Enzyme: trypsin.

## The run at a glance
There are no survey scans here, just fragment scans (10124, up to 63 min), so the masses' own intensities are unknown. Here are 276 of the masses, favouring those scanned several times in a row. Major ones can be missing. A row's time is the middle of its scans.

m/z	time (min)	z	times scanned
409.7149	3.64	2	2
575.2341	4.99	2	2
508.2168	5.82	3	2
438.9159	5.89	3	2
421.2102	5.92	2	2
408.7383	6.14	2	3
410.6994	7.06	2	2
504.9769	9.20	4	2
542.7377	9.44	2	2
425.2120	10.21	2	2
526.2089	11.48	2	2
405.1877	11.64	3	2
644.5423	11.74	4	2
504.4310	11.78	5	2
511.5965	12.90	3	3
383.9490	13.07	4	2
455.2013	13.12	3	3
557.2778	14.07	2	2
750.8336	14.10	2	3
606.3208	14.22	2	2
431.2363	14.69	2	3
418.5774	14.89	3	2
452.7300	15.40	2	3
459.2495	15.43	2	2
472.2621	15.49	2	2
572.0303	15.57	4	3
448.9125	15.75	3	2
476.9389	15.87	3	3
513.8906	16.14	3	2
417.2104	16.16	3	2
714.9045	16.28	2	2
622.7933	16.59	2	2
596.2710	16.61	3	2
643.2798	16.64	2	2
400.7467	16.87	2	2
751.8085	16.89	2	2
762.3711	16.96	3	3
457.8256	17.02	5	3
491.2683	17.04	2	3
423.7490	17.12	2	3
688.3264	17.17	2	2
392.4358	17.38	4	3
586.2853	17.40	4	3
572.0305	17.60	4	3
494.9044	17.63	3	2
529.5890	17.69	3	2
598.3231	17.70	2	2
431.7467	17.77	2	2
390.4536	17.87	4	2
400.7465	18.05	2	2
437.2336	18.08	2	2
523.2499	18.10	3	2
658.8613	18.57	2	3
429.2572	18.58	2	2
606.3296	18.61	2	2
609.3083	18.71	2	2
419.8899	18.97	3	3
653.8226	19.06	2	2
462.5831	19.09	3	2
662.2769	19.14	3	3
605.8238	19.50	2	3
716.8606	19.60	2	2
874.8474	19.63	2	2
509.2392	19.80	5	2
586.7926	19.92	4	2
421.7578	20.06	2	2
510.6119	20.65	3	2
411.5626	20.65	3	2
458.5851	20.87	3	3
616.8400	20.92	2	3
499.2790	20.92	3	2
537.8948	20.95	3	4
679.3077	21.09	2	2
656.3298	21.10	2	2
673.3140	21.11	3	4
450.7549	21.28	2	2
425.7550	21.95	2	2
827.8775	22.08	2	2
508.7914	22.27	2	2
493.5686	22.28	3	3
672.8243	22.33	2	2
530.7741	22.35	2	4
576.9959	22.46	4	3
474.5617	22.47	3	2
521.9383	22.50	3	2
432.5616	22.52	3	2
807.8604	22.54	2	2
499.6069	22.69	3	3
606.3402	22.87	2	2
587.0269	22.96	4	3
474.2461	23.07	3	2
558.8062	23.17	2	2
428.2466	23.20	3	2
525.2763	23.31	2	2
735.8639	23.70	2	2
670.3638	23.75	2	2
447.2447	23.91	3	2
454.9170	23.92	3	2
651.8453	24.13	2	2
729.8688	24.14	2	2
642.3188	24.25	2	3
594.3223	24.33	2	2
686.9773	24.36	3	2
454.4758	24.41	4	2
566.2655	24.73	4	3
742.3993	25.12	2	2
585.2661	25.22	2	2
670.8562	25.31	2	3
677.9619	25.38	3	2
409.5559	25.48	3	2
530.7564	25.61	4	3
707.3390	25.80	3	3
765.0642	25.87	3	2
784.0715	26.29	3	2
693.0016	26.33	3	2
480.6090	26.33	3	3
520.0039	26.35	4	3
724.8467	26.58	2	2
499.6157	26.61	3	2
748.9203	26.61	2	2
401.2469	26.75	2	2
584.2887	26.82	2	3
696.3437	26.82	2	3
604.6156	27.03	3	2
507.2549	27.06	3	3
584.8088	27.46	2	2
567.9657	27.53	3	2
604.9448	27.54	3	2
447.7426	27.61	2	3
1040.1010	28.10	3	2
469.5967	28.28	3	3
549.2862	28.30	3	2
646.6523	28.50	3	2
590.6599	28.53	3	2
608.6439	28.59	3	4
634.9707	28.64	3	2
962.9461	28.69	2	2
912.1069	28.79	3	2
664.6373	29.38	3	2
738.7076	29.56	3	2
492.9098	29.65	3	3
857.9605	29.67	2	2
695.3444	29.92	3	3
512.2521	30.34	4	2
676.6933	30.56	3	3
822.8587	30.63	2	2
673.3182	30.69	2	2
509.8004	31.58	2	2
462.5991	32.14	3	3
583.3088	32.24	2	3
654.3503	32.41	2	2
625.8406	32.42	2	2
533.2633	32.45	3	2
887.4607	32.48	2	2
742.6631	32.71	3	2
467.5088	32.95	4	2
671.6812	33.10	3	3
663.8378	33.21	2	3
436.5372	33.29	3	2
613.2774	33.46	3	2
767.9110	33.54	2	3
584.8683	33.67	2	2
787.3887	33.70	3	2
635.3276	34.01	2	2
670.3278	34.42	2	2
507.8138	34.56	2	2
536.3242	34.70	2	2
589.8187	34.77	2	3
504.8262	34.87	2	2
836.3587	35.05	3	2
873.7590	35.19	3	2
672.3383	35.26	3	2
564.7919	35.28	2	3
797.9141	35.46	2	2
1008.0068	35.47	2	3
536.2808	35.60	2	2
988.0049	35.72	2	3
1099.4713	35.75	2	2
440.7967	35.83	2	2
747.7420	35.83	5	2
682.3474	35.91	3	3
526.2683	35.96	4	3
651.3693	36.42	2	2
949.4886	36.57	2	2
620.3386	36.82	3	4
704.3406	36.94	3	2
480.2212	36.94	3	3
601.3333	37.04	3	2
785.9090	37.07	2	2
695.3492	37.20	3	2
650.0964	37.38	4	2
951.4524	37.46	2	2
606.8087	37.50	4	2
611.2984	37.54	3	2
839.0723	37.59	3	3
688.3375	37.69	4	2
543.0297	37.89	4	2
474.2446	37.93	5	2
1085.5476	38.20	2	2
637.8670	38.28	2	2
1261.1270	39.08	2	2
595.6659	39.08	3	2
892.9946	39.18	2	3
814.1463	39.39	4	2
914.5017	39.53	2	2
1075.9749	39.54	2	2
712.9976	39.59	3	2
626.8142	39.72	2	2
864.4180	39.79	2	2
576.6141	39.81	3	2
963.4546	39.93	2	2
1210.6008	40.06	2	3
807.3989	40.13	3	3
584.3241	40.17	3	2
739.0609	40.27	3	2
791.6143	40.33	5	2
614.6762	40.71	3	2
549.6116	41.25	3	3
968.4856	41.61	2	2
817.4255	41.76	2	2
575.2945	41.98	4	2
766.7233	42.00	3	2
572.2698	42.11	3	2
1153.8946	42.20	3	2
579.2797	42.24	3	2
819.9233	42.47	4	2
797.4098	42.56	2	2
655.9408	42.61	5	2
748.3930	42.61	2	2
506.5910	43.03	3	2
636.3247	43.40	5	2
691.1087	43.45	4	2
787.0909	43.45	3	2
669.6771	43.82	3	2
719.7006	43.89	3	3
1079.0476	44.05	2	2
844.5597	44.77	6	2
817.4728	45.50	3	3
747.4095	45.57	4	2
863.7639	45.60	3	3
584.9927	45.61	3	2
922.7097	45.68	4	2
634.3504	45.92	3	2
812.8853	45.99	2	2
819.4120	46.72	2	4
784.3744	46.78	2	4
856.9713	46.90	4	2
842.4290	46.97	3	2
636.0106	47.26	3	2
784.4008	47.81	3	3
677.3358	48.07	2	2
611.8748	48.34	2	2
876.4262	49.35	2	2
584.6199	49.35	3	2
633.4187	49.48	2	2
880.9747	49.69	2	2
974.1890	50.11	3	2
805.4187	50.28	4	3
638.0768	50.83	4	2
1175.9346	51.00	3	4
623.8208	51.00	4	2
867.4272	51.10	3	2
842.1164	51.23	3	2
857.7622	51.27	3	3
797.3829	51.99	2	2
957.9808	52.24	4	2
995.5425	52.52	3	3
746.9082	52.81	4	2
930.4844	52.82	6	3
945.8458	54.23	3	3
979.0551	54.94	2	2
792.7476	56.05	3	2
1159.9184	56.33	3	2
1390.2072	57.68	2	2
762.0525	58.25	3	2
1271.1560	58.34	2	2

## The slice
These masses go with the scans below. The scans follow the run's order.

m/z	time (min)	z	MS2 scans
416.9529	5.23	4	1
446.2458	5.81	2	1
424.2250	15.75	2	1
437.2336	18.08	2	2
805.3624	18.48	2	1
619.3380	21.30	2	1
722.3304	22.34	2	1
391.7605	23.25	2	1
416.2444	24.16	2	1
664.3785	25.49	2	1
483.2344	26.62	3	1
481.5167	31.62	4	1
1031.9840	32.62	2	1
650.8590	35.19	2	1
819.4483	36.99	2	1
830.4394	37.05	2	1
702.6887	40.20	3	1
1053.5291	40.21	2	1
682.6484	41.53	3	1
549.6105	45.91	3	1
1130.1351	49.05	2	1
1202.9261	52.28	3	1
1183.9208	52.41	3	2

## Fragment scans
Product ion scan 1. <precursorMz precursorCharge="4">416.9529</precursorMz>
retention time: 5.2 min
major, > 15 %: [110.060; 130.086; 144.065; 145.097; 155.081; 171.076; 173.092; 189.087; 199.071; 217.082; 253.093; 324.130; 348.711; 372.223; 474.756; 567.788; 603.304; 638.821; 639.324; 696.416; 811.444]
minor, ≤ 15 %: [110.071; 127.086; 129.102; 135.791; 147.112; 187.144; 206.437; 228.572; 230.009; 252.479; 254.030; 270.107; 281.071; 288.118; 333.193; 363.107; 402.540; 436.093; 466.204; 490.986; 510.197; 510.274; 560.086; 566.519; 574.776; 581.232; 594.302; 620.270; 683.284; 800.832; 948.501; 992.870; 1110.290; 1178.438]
Peptide: ATDTAADAHDPARPGAK, probability 99%
Matched peaks:
* 110.071 = imm(H)
* 129.102 = y1-H2O
* 130.086 = y1-NH3
* 145.097 = a2
* 147.112 = y1
* 155.081 = b2-H2O
* 173.092 = b2
* 189.087 = internal-TD-CO
* 199.071 = internal-TD-H2O
* 217.082 = internal-TD
* 253.093 = internal-HD
* 270.107 = b3-H2O
* 288.118 = b3
* 324.130 = internal-DAH
* 348.711 = y7^2+
* 372.223 = y4
* 402.540 = y12^3+
* 474.756 = y9^2+
* 510.274 = y10^2+
* 567.788 = y11^2+
* 594.302 = y12-H2O^2+
* 603.304 = y12^2+
* 638.821 = y13^2+
* 696.416 = y7
* 811.444 = y8
* 948.501 = y9

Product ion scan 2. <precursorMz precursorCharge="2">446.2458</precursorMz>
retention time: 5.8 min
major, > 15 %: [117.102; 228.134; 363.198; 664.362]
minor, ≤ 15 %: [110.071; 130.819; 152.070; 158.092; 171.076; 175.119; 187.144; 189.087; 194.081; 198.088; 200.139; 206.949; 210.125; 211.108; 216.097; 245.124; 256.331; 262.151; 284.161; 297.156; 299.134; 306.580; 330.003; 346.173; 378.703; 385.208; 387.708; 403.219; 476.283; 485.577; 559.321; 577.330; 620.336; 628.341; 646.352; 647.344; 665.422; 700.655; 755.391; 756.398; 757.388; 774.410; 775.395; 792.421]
Peptide: VQSTITSR, probability 90%
Matched peaks:
* 158.092 = y1-NH3
* 171.076 = internal-ST-H2O
* 175.119 = y1
* 189.087 = internal-ST
* 198.088 = internal-QS-H2O
* 200.139 = a2
* 210.125 = b2-H2O
* 211.108 = b2-NH3
* 216.097 = internal-QS
* 228.134 = b2
* 245.124 = y2-NH3
* 262.151 = y2
* 297.156 = b3-H2O
* 346.173 = y3-NH3
* 363.198 = y3
* 387.708 = y7-H2O^2+
* 403.219 = internal-STIT
* 476.283 = y4
* 559.321 = y5-H2O
* 577.330 = y5
* 646.352 = y6-H2O
* 664.362 = y6
* 774.410 = y7-H2O
* 775.395 = y7-NH3
* 792.421 = y7

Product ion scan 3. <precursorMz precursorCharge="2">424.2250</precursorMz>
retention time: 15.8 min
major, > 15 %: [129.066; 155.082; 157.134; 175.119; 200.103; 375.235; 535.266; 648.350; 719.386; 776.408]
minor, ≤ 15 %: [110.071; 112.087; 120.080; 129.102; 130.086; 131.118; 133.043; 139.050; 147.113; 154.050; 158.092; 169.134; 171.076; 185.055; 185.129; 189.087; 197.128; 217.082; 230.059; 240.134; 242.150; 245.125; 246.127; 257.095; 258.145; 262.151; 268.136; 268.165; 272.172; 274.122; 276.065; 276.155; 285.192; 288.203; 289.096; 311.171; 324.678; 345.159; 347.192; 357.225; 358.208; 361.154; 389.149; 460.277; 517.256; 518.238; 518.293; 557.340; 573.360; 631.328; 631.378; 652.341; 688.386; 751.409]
Peptide: AGALC[Carbamidomethyl]LSR, probability 99%
Matched peaks:
* 112.087 = imm(R-NH3)
* 129.066 = b2
* 133.043 = imm(C(cam))
* 157.134 = internal-AL-CO
* 158.092 = y1-NH3
* 175.119 = y1
* 185.129 = internal-AL
* 200.103 = b3
* 242.150 = internal-GAL
* 245.125 = y2-NH3
* 246.127 = internal-LC[Carbamidomethyl]-CO
* 262.151 = y2
* 268.136 = y4^2+
* 274.122 = internal-LC[Carbamidomethyl]
* 324.678 = y5^2+
* 345.159 = internal-ALC[Carbamidomethyl]
* 357.225 = y3-H2O
* 358.208 = y3-NH3
* 361.154 = internal-C[Carbamidomethyl]LS
* 375.235 = y3
* 517.256 = y4-H2O
* 518.238 = y4-NH3
* 535.266 = y4
* 631.328 = y5-NH3
* 648.350 = y5
* 719.386 = y6
* 776.408 = y7

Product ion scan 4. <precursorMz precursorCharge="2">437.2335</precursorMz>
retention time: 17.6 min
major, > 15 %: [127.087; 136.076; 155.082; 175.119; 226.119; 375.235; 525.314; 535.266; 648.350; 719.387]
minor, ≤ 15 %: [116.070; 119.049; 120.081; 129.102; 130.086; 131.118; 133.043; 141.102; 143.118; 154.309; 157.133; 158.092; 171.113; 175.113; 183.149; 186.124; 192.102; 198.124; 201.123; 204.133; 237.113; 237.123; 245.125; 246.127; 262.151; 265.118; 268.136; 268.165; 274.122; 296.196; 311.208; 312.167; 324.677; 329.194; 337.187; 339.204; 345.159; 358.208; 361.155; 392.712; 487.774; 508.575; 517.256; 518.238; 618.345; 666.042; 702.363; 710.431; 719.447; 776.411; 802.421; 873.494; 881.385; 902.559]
Relative to scan 3, the neutral mass is about 26.02 Da heavier. Recurring here: scan 3's y2, y3, y4, y4^2+, y5, y5^2+, y6 and y7. Shifted by that mass: scan 3's b2 to 155.082, b3 to 226.119.
Peptide: [Delta:H(2)C(2)]-AGALC[Carbamidomethyl]LSR, probability 85%; other, probability 15%
Matched peaks:
* 127.087 = a2
* 133.043 = imm(C(cam))
* 155.082 = b2
* 158.092 = y1-NH3
* 175.119 = y1
* 198.124 = a3
* 201.123 = internal-LS
* 226.119 = b3
* 245.125 = y2-NH3
* 246.127 = internal-LC[Carbamidomethyl]-CO
* 262.151 = y2
* 268.136 = y4^2+
* 274.122 = internal-LC[Carbamidomethyl]
* 311.208 = a4
* 324.677 = y5^2+
* 339.204 = b4
* 345.159 = internal-ALC[Carbamidomethyl]
* 358.208 = y3-NH3
* 361.155 = internal-C[Carbamidomethyl]LS
* 375.235 = y3
* 517.256 = y4-H2O
* 518.238 = y4-NH3
* 535.266 = y4
* 648.350 = y5
* 702.363 = y6-NH3
* 719.387 = y6
* 776.411 = y7

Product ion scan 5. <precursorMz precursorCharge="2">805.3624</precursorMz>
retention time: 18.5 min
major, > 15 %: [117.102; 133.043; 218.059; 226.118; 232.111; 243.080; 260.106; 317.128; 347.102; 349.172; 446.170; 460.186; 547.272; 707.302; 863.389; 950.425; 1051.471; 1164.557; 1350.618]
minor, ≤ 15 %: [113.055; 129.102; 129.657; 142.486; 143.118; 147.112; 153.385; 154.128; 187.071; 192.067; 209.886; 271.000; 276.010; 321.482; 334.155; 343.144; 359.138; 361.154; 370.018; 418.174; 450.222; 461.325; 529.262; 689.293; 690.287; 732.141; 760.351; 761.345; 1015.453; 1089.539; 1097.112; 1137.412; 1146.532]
Peptide: VC[Carbamidomethyl]GELTSGVC[Carbamidomethyl]PTSDK, probability 99%
Matched peaks:
* 129.102 = y1-H2O
* 133.043 = imm(C(cam))
* 147.112 = y1
* 187.071 = internal-GE
* 218.059 = internal-C[Carbamidomethyl]G
* 232.111 = a2
* 260.106 = b2
* 317.128 = b3
* 347.102 = internal-C[Carbamidomethyl]GE
* 349.172 = y3
* 359.138 = internal-C[Carbamidomethyl]PT
* 418.174 = a4
* 446.170 = b4
* 450.222 = y4
* 460.186 = internal-C[Carbamidomethyl]GEL
* 529.262 = y5-H2O
* 547.272 = y5
* 689.293 = y6-H2O
* 707.302 = y6
* 863.389 = y8
* 950.425 = y9
* 1051.471 = y10
* 1164.557 = y11
* 1350.618 = y13

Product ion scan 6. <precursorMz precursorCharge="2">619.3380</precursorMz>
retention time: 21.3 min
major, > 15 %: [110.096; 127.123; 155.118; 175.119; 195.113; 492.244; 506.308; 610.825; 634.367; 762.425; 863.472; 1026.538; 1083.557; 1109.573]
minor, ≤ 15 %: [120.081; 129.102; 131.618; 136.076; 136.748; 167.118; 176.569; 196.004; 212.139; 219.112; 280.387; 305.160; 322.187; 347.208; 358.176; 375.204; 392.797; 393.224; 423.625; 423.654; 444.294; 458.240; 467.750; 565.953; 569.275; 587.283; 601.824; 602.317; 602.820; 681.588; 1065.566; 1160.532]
Peptide: no reliable match

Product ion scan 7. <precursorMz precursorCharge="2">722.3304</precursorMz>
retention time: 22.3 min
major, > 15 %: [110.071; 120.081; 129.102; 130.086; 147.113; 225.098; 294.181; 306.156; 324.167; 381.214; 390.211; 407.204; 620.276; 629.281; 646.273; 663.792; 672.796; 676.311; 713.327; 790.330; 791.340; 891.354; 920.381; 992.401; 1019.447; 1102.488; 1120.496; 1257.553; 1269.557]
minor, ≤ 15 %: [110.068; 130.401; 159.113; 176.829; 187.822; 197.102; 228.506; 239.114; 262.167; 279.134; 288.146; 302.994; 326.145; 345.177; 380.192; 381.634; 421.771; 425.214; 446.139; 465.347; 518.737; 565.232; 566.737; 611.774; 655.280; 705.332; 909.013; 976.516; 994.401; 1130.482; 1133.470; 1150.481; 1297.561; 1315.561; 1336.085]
Peptide: VSHTVEDC[Carbamidomethyl]LSFK with a sodium ion in place of a proton (+21.982 Da) (unlocalised), probability 90%
Matched peaks:
* 110.071 = imm(H)
* 120.081 = imm(F)
* 129.102 = y1-H2O
* 130.086 = y1-NH3
* 147.113 = y1
* 159.113 = a2
* 197.102 = internal-SH-CO
* 225.098 = internal-SH
* 239.114 = internal-HT
* 294.181 = y2
* 306.156 = b3-H2O
* 324.167 = b3
* 326.145 = internal-SHT
* 381.214 = y3
* 407.204 = b4-H2O
* 425.214 = b4
* 566.737 = b10-H2O^2+
* 620.276 = y10-H2O^2+
* 629.281 = y10^2+
* 663.792 = y11-H2O^2+
* 672.796 = y11^2+
* 713.327 = prec-H2O^2+
* 790.330 = b7
* 791.340 = y6
* 920.381 = y7
* 1019.447 = y8
* 1102.488 = y9-H2O
* 1120.496 = y9
* 1150.481 = b10
* 1257.553 = y10
* 1269.557 = a11
* 1297.561 = b11

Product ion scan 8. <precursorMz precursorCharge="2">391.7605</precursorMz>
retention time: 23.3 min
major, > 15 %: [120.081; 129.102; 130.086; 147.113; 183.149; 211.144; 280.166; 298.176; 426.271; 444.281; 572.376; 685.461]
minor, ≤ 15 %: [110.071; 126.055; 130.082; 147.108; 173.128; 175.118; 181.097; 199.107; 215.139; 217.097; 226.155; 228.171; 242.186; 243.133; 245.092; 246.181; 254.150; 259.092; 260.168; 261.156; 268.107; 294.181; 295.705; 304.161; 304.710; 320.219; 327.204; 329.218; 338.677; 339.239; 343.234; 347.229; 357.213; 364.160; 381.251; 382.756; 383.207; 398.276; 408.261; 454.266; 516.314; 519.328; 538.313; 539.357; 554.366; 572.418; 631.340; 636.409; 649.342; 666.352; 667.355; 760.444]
Peptide: PLKPTVK, probability 99%
Matched peaks:
* 129.102 = y1-H2O
* 130.086 = y1-NH3
* 147.113 = y1
* 181.097 = internal-PT-H2O
* 183.149 = a2
* 199.107 = internal-PT
* 211.144 = b2
* 226.155 = internal-KP
* 228.171 = y2-H2O
* 242.186 = internal-LK
* 246.181 = y2
* 260.168 = b5-H2O^2+
* 280.166 = internal-PTV-H2O
* 298.176 = internal-PTV
* 327.204 = internal-KPT
* 329.218 = y3-H2O
* 339.239 = b3
* 343.234 = y6^2+
* 347.229 = y3
* 382.756 = prec-H2O^2+
* 426.271 = y4-H2O
* 444.281 = y4
* 519.328 = b5-H2O
* 554.366 = y5-H2O
* 572.376 = y5
* 636.409 = b6
* 685.461 = y6

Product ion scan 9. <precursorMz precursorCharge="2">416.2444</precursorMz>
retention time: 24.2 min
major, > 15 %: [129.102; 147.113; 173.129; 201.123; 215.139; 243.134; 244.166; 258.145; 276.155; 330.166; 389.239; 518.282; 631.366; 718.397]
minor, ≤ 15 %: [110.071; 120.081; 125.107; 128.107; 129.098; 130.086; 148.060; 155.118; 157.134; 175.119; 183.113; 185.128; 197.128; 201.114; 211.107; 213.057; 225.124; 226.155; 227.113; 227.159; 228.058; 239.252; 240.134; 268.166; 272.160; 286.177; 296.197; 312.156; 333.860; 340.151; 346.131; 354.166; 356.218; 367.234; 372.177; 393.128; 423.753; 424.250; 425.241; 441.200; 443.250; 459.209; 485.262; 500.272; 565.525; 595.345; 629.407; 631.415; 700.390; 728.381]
Peptide: LSLEIEK, probability 99%
Matched peaks:
* 129.102 = y1-H2O
* 130.086 = y1-NH3
* 147.113 = y1
* 173.129 = a2
* 183.113 = b2-H2O
* 201.123 = b2
* 215.139 = internal-LE-CO
* 225.124 = internal-LE-H2O
* 243.134 = internal-LE
* 258.145 = y2-H2O
* 276.155 = y2
* 296.197 = b3-H2O
* 312.156 = internal-SLE-H2O
* 330.166 = internal-SLE
* 354.166 = internal-EIE-H2O
* 356.218 = internal-LEI
* 372.177 = internal-EIE
* 389.239 = y3
* 425.241 = b4-H2O
* 443.250 = b4
* 485.262 = internal-LEIE
* 500.272 = y4-H2O
* 518.282 = y4
* 631.366 = y5
* 700.390 = y6-H2O
* 718.397 = y6

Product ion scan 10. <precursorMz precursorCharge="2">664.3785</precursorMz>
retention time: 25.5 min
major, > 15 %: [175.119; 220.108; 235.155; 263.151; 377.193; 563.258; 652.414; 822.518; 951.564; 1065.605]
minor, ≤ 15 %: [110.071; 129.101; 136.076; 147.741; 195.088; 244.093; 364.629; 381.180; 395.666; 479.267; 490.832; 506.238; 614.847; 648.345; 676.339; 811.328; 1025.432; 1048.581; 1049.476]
Peptide: [Delta:H(2)C(2)]-VHNEGLPAPIVR, probability 85%; other, probability 15%
Matched peaks:
* 110.071 = imm(H)
* 175.119 = y1
* 235.155 = a2
* 244.093 = internal-NE
* 263.151 = b2
* 377.193 = b3
* 506.238 = b4
* 563.258 = b5
* 648.345 = a6
* 652.414 = y6
* 676.339 = b6
* 822.518 = y8
* 951.564 = y9
* 1048.581 = y10-NH3
* 1065.605 = y10

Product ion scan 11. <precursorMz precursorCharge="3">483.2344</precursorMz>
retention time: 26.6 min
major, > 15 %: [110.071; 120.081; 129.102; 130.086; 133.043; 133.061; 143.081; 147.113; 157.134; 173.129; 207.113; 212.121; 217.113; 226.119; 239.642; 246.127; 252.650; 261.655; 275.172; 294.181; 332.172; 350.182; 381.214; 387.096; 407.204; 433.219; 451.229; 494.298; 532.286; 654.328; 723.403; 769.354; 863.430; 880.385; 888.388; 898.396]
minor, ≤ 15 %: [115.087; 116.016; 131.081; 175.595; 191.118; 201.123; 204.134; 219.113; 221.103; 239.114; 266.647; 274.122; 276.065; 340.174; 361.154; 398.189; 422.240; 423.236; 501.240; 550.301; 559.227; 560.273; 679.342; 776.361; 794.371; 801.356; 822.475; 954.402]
Compared with scan 7, this peptide measures about 4.04 Da heavier. Recurring here: scan 7's y1, y2 and y3. Shifted by that mass: scan 7's b7 to 794.371.
Peptide: [Delta:H(2)C(2)]-VSHTVEDC[Carbamidomethyl]LSFK, probability 90%
Matched peaks:
* 110.071 = imm(H)
* 120.081 = imm(F)
* 129.102 = y1-H2O
* 130.086 = y1-NH3
* 133.043 = imm(C(cam))
* 147.113 = y1
* 173.129 = internal-TV-CO
* 175.595 = b3^2+
* 201.123 = internal-TV
* 217.113 = b4-H2O^2+
* 221.103 = internal-HT-H2O
* 226.119 = b4^2+
* 239.114 = internal-HT
* 246.127 = internal-C[Carbamidomethyl]L-CO
* 266.647 = b5-H2O^2+
* 274.122 = internal-C[Carbamidomethyl]L
* 276.065 = internal-DC[Carbamidomethyl]
* 294.181 = y2
* 332.172 = b3-H2O
* 340.174 = b6^2+
* 350.182 = b3
* 361.154 = internal-C[Carbamidomethyl]LS
* 381.214 = y3
* 423.236 = a4
* 433.219 = b4-H2O
* 451.229 = b4
* 494.298 = y4
* 532.286 = b5-H2O
* 550.301 = b5
* 654.328 = y5
* 679.342 = b6
* 769.354 = y6
* 776.361 = b7-H2O
* 794.371 = b7
* 880.385 = y7-H2O
* 898.396 = y7
* 954.402 = b8

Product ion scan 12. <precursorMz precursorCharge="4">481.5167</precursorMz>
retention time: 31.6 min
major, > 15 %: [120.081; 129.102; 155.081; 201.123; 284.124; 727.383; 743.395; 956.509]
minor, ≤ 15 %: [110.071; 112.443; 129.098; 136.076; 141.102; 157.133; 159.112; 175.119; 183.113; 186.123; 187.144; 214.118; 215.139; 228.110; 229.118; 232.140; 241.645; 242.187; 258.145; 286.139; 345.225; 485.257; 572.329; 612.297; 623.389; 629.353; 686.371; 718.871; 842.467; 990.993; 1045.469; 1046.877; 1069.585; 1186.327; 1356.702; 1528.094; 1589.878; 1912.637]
Peptide: VELKPGETLNVNFH[Carbamidomethyl]LR, probability 45%; other, probability 55%
Matched peaks:
* 110.071 = imm(H)
* 120.081 = imm(F)
* 175.119 = y1
* 201.123 = a2
* 229.118 = b2
* 241.645 = y3^2+
* 284.124 = internal-PGE
* 485.257 = y12^3+
* 612.297 = internal-PGETLN
* 629.353 = y4
* 718.871 = y12-NH3^2+
* 727.383 = y12^2+
* 743.395 = y5
* 842.467 = y6
* 956.509 = y7
* 1069.585 = y8
* 1356.702 = y11

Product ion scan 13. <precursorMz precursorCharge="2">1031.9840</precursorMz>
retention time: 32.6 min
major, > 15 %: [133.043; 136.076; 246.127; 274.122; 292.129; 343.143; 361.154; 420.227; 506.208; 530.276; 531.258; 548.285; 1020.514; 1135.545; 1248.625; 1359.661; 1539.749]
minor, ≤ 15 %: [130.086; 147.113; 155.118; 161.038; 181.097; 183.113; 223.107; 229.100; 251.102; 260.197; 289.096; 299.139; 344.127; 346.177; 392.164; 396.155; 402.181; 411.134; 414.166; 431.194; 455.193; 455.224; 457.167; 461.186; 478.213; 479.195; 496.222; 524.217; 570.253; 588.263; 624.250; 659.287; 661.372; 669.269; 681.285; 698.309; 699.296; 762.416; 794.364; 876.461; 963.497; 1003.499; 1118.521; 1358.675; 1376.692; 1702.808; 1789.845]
Peptide: C[Carbamidomethyl]LSYYQLDGSNTIQC[Carbamidomethyl]IK, probability 99%
Matched peaks:
* 130.086 = y1-NH3
* 133.043 = a1
* 136.076 = imm(Y)
* 147.113 = y1
* 223.107 = internal-SY-CO
* 246.127 = a2
* 251.102 = internal-SY
* 260.197 = y2
* 274.122 = b2
* 289.096 = internal-QC[Carbamidomethyl]
* 292.129 = internal-YQ
* 343.143 = b3-H2O
* 361.154 = b3
* 396.155 = internal-SYY-H2O
* 402.181 = internal-IQC[Carbamidomethyl]
* 414.166 = internal-SYY
* 420.227 = y3
* 455.193 = internal-YYQ
* 496.222 = a4
* 506.208 = b4-H2O
* 524.217 = b4
* 530.276 = y4-H2O
* 531.258 = y4-NH3
* 548.285 = y4
* 661.372 = y5
* 669.269 = b5-H2O
* 762.416 = y6
* 876.461 = y7
* 963.497 = y8
* 1020.514 = y9
* 1118.521 = y10-NH3
* 1135.545 = y10
* 1248.625 = y11
* 1358.675 = y12-H2O
* 1359.661 = y12-NH3
* 1376.692 = y12
* 1539.749 = y13
* 1702.808 = y14
* 1789.845 = y15

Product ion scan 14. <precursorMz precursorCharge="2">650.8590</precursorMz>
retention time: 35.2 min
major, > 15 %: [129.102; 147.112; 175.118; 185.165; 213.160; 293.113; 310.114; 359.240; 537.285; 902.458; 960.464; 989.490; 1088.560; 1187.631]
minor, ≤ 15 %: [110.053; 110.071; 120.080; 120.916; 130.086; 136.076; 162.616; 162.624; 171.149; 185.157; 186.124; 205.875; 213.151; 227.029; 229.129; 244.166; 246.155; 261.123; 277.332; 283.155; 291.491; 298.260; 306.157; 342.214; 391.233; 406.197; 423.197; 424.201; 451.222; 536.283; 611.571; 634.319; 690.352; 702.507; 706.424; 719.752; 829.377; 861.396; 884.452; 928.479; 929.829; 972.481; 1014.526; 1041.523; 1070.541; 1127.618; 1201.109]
Peptide: IVVSTYLENLK, carrying a sodium ion in place of a proton (+21.982 Da) at an undetermined site, probability 90%
Matched peaks:
* 129.102 = y1-H2O
* 130.086 = y1-NH3
* 136.076 = imm(Y)
* 147.112 = y1
* 185.165 = a2
* 213.160 = b2
* 451.222 = internal-VSTY
* 884.452 = y7-H2O
* 902.458 = y7
* 989.490 = y8
* 1041.523 = b9
* 1070.541 = y9-H2O
* 1088.560 = y9
* 1187.631 = y10

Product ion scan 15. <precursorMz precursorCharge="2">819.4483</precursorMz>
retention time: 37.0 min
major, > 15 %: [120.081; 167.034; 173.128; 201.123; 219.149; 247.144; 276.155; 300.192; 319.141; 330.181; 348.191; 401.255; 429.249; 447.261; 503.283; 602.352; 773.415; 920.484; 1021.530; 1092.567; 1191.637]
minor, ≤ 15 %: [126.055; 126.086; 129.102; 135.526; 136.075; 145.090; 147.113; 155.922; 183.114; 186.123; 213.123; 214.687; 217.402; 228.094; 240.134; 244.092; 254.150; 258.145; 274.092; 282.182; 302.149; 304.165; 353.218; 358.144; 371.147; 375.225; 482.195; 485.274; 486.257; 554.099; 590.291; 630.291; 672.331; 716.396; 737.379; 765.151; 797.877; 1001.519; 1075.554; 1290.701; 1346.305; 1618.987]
Peptide: FVTVVATFGNVQVEK, probability 99%
Matched peaks:
* 120.081 = imm(F)
* 129.102 = y1-H2O
* 147.113 = y1
* 173.128 = internal-VT-CO
* 183.114 = internal-VT-H2O
* 201.123 = internal-VT
* 219.149 = a2
* 247.144 = b2
* 258.145 = y2-H2O
* 276.155 = y2
* 282.182 = internal-VTV-H2O
* 300.192 = internal-VTV
* 319.141 = internal-FGN
* 330.181 = b3-H2O
* 348.191 = b3
* 375.225 = y3
* 429.249 = b4-H2O
* 447.261 = b4
* 485.274 = y4-H2O
* 486.257 = y4-NH3
* 503.283 = y4
* 602.352 = y5
* 716.396 = y6
* 773.415 = y7
* 920.484 = y8
* 1021.530 = y9
* 1092.567 = y10
* 1191.637 = y11
* 1290.701 = y12

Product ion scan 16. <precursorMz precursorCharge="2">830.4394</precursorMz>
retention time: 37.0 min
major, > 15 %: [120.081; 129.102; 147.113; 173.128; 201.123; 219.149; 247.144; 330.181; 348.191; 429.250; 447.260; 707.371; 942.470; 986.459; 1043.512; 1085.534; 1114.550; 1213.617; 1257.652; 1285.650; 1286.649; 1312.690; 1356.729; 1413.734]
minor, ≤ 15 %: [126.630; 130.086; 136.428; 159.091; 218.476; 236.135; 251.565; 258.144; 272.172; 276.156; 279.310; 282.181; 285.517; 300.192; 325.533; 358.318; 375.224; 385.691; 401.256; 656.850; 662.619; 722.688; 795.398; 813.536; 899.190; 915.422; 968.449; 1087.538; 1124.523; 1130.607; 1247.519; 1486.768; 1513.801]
Peptide: unknown

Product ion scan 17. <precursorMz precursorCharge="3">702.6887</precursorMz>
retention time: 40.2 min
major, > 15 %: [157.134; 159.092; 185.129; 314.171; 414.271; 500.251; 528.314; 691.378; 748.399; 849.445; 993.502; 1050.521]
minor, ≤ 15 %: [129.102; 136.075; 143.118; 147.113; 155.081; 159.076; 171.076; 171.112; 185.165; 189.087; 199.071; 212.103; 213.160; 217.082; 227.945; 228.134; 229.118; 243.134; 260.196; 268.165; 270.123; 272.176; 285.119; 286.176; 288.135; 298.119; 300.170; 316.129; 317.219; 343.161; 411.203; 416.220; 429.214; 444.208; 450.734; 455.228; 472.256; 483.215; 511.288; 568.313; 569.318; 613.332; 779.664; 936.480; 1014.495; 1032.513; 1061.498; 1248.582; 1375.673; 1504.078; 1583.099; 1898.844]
Peptide: ALEWLGGIDTGGSTGYNPGLK, probability 99%
Matched peaks:
* 129.102 = y1-H2O
* 136.075 = imm(Y)
* 143.118 = internal-LG-CO
* 147.113 = y1
* 155.081 = internal-PG
* 157.134 = a2
* 159.076 = internal-TG
* 159.092 = imm(W)
* 171.076 = internal-ST-H2O
* 171.112 = internal-LG
* 185.129 = b2
* 189.087 = internal-ST
* 199.071 = internal-DT-H2O
* 212.103 = internal-NP
* 217.082 = internal-DT
* 228.134 = internal-LGG
* 229.118 = internal-ID
* 243.134 = internal-LE
* 260.196 = y2
* 268.165 = internal-PGL
* 272.176 = internal-WL-CO
* 286.176 = a3
* 288.135 = internal-EW-CO
* 298.119 = internal-EW-H2O
* 300.170 = internal-WL
* 314.171 = b3
* 316.129 = internal-EW
* 317.219 = y3
* 343.161 = internal-GGID
* 411.203 = internal-LEW-H2O
* 414.271 = y4
* 416.220 = y8-H2O^2+
* 429.214 = internal-LEW
* 472.256 = a4
* 500.251 = b4
* 511.288 = y5-NH3
* 528.314 = y5
* 613.332 = b5
* 691.378 = y6
* 748.399 = y7
* 849.445 = y8
* 936.480 = y9
* 993.502 = y10
* 1032.513 = y11-H2O
* 1050.521 = y11
* 1248.582 = y13-H2O

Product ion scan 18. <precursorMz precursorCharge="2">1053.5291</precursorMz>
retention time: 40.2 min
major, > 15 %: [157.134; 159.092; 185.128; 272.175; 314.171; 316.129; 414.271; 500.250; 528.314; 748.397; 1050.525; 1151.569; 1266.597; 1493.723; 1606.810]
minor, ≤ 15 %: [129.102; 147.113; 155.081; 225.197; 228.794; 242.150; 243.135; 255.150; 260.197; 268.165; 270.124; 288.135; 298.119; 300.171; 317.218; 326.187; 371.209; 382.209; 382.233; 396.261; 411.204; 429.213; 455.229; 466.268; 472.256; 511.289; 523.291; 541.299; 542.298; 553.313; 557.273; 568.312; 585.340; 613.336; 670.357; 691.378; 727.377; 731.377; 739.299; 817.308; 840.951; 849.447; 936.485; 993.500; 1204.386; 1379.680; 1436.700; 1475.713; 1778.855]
Same neutral mass as scan 17, at another charge and at about the same time. Recurring here: scan 17's y4, y5, y6, y7, y8, y9, y10 and y11.
Peptide: ALEWLGGIDTGGSTGYNPGLK, probability 99%
Matched peaks:
* 129.102 = y1-H2O
* 147.113 = y1
* 155.081 = internal-PG
* 157.134 = a2
* 159.092 = imm(W)
* 185.128 = b2
* 243.135 = internal-LE
* 260.197 = y2
* 268.165 = internal-PGL
* 272.175 = internal-WL-CO
* 288.135 = internal-EW-CO
* 298.119 = internal-EW-H2O
* 300.171 = internal-WL
* 314.171 = b3
* 316.129 = internal-EW
* 317.218 = y3
* 382.209 = internal-NPGL
* 396.261 = y4-H2O
* 411.204 = internal-LEW-H2O
* 414.271 = y4
* 429.213 = internal-LEW
* 472.256 = a4
* 500.250 = b4
* 511.289 = y5-NH3
* 528.314 = y5
* 542.298 = internal-LEWL
* 585.340 = a5
* 613.336 = b5
* 670.357 = b6
* 691.378 = y6
* 727.377 = b7
* 731.377 = y7-NH3
* 748.397 = y7
* 849.447 = y8
* 936.485 = y9
* 993.500 = y10
* 1050.525 = y11
* 1151.569 = y12
* 1266.597 = y13
* 1379.680 = y14
* 1436.700 = y15
* 1475.713 = y16-H2O
* 1493.723 = y16
* 1606.810 = y17

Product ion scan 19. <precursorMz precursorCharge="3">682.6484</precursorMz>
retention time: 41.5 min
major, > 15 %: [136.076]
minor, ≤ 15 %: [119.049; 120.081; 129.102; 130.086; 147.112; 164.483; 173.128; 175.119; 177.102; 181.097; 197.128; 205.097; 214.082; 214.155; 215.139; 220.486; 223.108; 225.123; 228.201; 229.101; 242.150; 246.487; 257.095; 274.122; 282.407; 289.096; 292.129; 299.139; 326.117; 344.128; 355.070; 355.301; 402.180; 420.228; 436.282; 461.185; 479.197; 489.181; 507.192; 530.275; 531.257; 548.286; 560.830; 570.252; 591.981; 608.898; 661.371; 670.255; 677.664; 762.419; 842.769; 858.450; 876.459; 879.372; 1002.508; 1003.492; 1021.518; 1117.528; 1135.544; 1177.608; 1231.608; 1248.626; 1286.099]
Compared with scan 13, this peptide measures about 17.03 Da lighter. Shared peaks include scan 13's y1, y3, y4, y5, y6, y7, y10 and y11. Moved by the same mass: scan 13's b2 to 257.095, b3 to 344.128, b4 to 507.192.
Peptide: C[Pyro-carbamidomethyl]LSYYQLDGSNTIQC[Carbamidomethyl]IK, probability 75%; other, probability 25%
Matched peaks:
* 129.102 = y1-H2O
* 130.086 = y1-NH3
* 136.076 = imm(Y)
* 147.112 = y1
* 197.128 = internal-TI-H2O
* 214.155 = internal-QL-CO
* 215.139 = internal-TI
* 229.101 = a2
* 242.150 = internal-QL
* 257.095 = b2
* 274.122 = internal-C[Carbamidomethyl]I
* 289.096 = internal-QC[Carbamidomethyl]
* 292.129 = internal-YQ
* 326.117 = b3-H2O
* 344.128 = b3
* 402.180 = internal-IQC[Carbamidomethyl]
* 420.228 = y3
* 479.197 = a4
* 489.181 = b4-H2O
* 507.192 = b4
* 530.275 = y4-H2O
* 531.257 = y4-NH3
* 548.286 = y4
* 661.371 = y5
* 670.255 = b5
* 762.419 = y6
* 858.450 = y7-H2O
* 876.459 = y7
* 1002.508 = y9-H2O
* 1003.492 = y9-NH3
* 1117.528 = y10-H2O
* 1135.544 = y10
* 1231.608 = y11-NH3
* 1248.626 = y11

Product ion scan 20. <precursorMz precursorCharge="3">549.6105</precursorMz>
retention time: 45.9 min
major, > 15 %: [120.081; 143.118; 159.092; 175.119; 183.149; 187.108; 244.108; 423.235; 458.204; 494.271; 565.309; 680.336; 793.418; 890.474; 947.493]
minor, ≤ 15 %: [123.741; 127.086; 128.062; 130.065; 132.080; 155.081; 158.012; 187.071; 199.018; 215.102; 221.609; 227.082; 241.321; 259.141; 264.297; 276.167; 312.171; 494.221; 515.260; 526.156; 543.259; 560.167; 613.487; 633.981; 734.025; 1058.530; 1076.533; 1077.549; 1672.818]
Peptide: DVWGIEGPIDAAFTR, probability 99%
Matched peaks:
* 120.081 = imm(F)
* 127.086 = internal-GP-CO
* 155.081 = internal-GP
* 159.092 = imm(W)
* 175.119 = y1
* 187.071 = internal-EG
* 187.108 = a2
* 215.102 = b2
* 244.108 = internal-WG
* 259.141 = y2-NH3
* 276.167 = y2
* 423.235 = y3
* 458.204 = b4
* 494.271 = y4
* 565.309 = y5
* 680.336 = y6
* 793.418 = y7
* 890.474 = y8
* 947.493 = y9
* 1058.530 = y10-H2O
* 1076.533 = y10

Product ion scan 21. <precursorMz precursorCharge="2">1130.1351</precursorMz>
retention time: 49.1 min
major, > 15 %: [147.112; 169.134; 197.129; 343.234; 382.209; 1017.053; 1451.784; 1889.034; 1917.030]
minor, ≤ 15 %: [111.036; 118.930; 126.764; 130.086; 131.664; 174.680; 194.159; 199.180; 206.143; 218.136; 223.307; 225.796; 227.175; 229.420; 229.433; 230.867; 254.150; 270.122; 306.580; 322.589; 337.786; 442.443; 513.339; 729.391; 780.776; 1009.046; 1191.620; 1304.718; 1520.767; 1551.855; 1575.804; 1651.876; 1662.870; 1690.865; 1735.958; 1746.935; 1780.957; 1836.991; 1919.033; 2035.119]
Peptide: LLPVGQTVFITIETPDGIPVK plus a sodium ion in place of a proton (+21.982 Da), site not determined, probability 40%; other, probability 60%
Matched peaks:
* 130.086 = y1-NH3
* 147.112 = y1
* 169.134 = internal-PV-CO
* 197.129 = internal-PV
* 199.180 = a2
* 227.175 = b2
* 254.150 = internal-PVG
* 343.234 = y3
* 382.209 = internal-PVGQ
* 513.339 = y5
* 1017.053 = y19^2+
* 1191.620 = y11
* 1304.718 = y12
* 1451.784 = y13
* 1651.876 = y15
* 1746.935 = b16
* 1836.991 = y17
* 1889.034 = a18
* 1917.030 = b18
* 1919.033 = y18-NH3

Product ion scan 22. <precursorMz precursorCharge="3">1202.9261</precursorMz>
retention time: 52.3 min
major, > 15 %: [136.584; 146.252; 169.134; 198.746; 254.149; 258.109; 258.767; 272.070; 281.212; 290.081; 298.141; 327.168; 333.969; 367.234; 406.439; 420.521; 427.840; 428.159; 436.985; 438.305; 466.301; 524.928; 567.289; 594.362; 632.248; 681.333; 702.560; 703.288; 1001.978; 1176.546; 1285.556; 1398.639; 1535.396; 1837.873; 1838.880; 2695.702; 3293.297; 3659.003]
Peptide: EC[Carbamidomethyl]VGFGAVQEVPVGLVQPASAILYDYYNPEH[Carbamidomethyl]K, probability 30%; EC[Carbamidomethyl]VGFGAVQEVPVGLVQPASAILYDYYNPE[Carbamidomethyl]HK, probability 10%; other, probability 60%
Matched peaks under the best match:
* 254.149 = internal-PVG
* 272.070 = b2-H2O
* 290.081 = b2
* 327.168 = internal-PASA
* 367.234 = internal-PVGL
* 428.159 = b4-H2O
* 466.301 = internal-PVGLV
* 567.289 = y4
* 594.362 = internal-PVGLVQ
* 632.248 = b6-H2O
* 681.333 = y5
* 703.288 = b7-H2O
* 1176.546 = b11
* 1285.556 = y9
* 1398.639 = y10
* 1837.873 = y15
* 1838.880 = y15 isotope

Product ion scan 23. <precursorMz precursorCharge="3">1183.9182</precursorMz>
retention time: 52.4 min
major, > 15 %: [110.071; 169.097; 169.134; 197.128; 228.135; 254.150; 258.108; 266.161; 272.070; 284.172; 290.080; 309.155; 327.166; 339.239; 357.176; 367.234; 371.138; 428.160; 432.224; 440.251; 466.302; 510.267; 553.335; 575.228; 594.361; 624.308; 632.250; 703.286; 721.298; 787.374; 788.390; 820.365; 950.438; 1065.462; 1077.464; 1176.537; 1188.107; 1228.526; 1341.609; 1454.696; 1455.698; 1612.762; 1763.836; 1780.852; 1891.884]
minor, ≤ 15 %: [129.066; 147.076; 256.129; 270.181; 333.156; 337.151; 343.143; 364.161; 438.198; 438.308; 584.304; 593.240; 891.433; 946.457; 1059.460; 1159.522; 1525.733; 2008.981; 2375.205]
Peptide: EC[Carbamidomethyl]VGFGAVQEVPVGLVQPASAILYDYYNPEHK, probability 99%
Matched peaks:
* 110.071 = imm(H)
* 129.066 = internal-GA
* 169.097 = internal-PA
* 169.134 = internal-VP-CO
* 197.128 = internal-VP
* 228.135 = internal-VQ
* 254.150 = internal-PVG
* 256.129 = internal-PAS
* 258.108 = internal-QE
* 266.161 = y2-H2O
* 270.181 = internal-VGL
* 272.070 = b2-H2O
* 284.172 = y2
* 290.080 = b2
* 327.166 = internal-PASA
* 333.156 = internal-GFGA
* 357.176 = internal-VQE
* 364.161 = internal-PEH
* 367.234 = internal-PVGL
* 371.138 = b3-H2O
* 428.160 = b4-H2O
* 440.251 = internal-PASAI
* 466.302 = internal-PVGLV
* 510.267 = y4
* 553.335 = internal-PASAIL
* 575.228 = b5-H2O
* 593.240 = b5
* 594.361 = internal-PVGLVQ
* 624.308 = y5
* 632.250 = b6-H2O
* 703.286 = b7-H2O
* 721.298 = b7
* 787.374 = y6
* 820.365 = b8
* 950.438 = y7
* 1059.460 = b10-H2O
* 1065.462 = y8
* 1077.464 = b10
* 1176.537 = b11
* 1228.526 = y9
* 1341.609 = y10
* 1454.696 = y11
* 1455.698 = y11 isotope
* 1525.733 = y12
* 1612.762 = y13
* 1763.836 = y15-NH3
* 1780.852 = y15
* 1891.884 = y16-NH3

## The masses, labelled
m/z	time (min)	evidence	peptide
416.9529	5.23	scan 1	ATDTAADAHDPARPGAK
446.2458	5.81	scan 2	VQSTITSR
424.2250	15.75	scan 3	AGALC[Carbamidomethyl]LSR
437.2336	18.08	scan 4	[Delta:H(2)C(2)]-AGALC[Carbamidomethyl]LSR
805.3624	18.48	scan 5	VC[Carbamidomethyl]GELTSGVC[Carbamidomethyl]PTSDK
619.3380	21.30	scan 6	unassigned
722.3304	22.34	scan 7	VSHTVEDC[Carbamidomethyl]LSFK plus a sodium ion in place of a proton (+21.982 Da), site not determined
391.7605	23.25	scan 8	PLKPTVK
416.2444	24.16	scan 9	LSLEIEK
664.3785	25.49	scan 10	[Delta:H(2)C(2)]-VHNEGLPAPIVR
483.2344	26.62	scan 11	[Delta:H(2)C(2)]-VSHTVEDC[Carbamidomethyl]LSFK
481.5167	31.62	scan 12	VELKPGETLNVNFH[Carbamidomethyl]LR (only a guess)
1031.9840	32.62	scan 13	C[Carbamidomethyl]LSYYQLDGSNTIQC[Carbamidomethyl]IK
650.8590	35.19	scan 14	IVVSTYLENLK and a sodium ion in place of a proton (+21.982 Da), position not fixed by the fragments
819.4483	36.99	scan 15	FVTVVATFGNVQVEK
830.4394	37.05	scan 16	unassigned
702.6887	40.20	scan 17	ALEWLGGIDTGGSTGYNPGLK
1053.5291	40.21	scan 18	ALEWLGGIDTGGSTGYNPGLK
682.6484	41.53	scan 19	C[Pyro-carbamidomethyl]LSYYQLDGSNTIQC[Carbamidomethyl]IK (uncertain)
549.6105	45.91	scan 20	DVWGIEGPIDAAFTR
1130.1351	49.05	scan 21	LLPVGQTVFITIETPDGIPVK and a sodium ion in place of a proton (+21.982 Da), position not fixed by the fragments (only a guess)
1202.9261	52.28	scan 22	EC[Carbamidomethyl]VGFGAVQEVPVGLVQPASAILYDYYNPEH[Carbamidomethyl]K (only a guess)
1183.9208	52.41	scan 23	EC[Carbamidomethyl]VGFGAVQEVPVGLVQPASAILYDYYNPEHK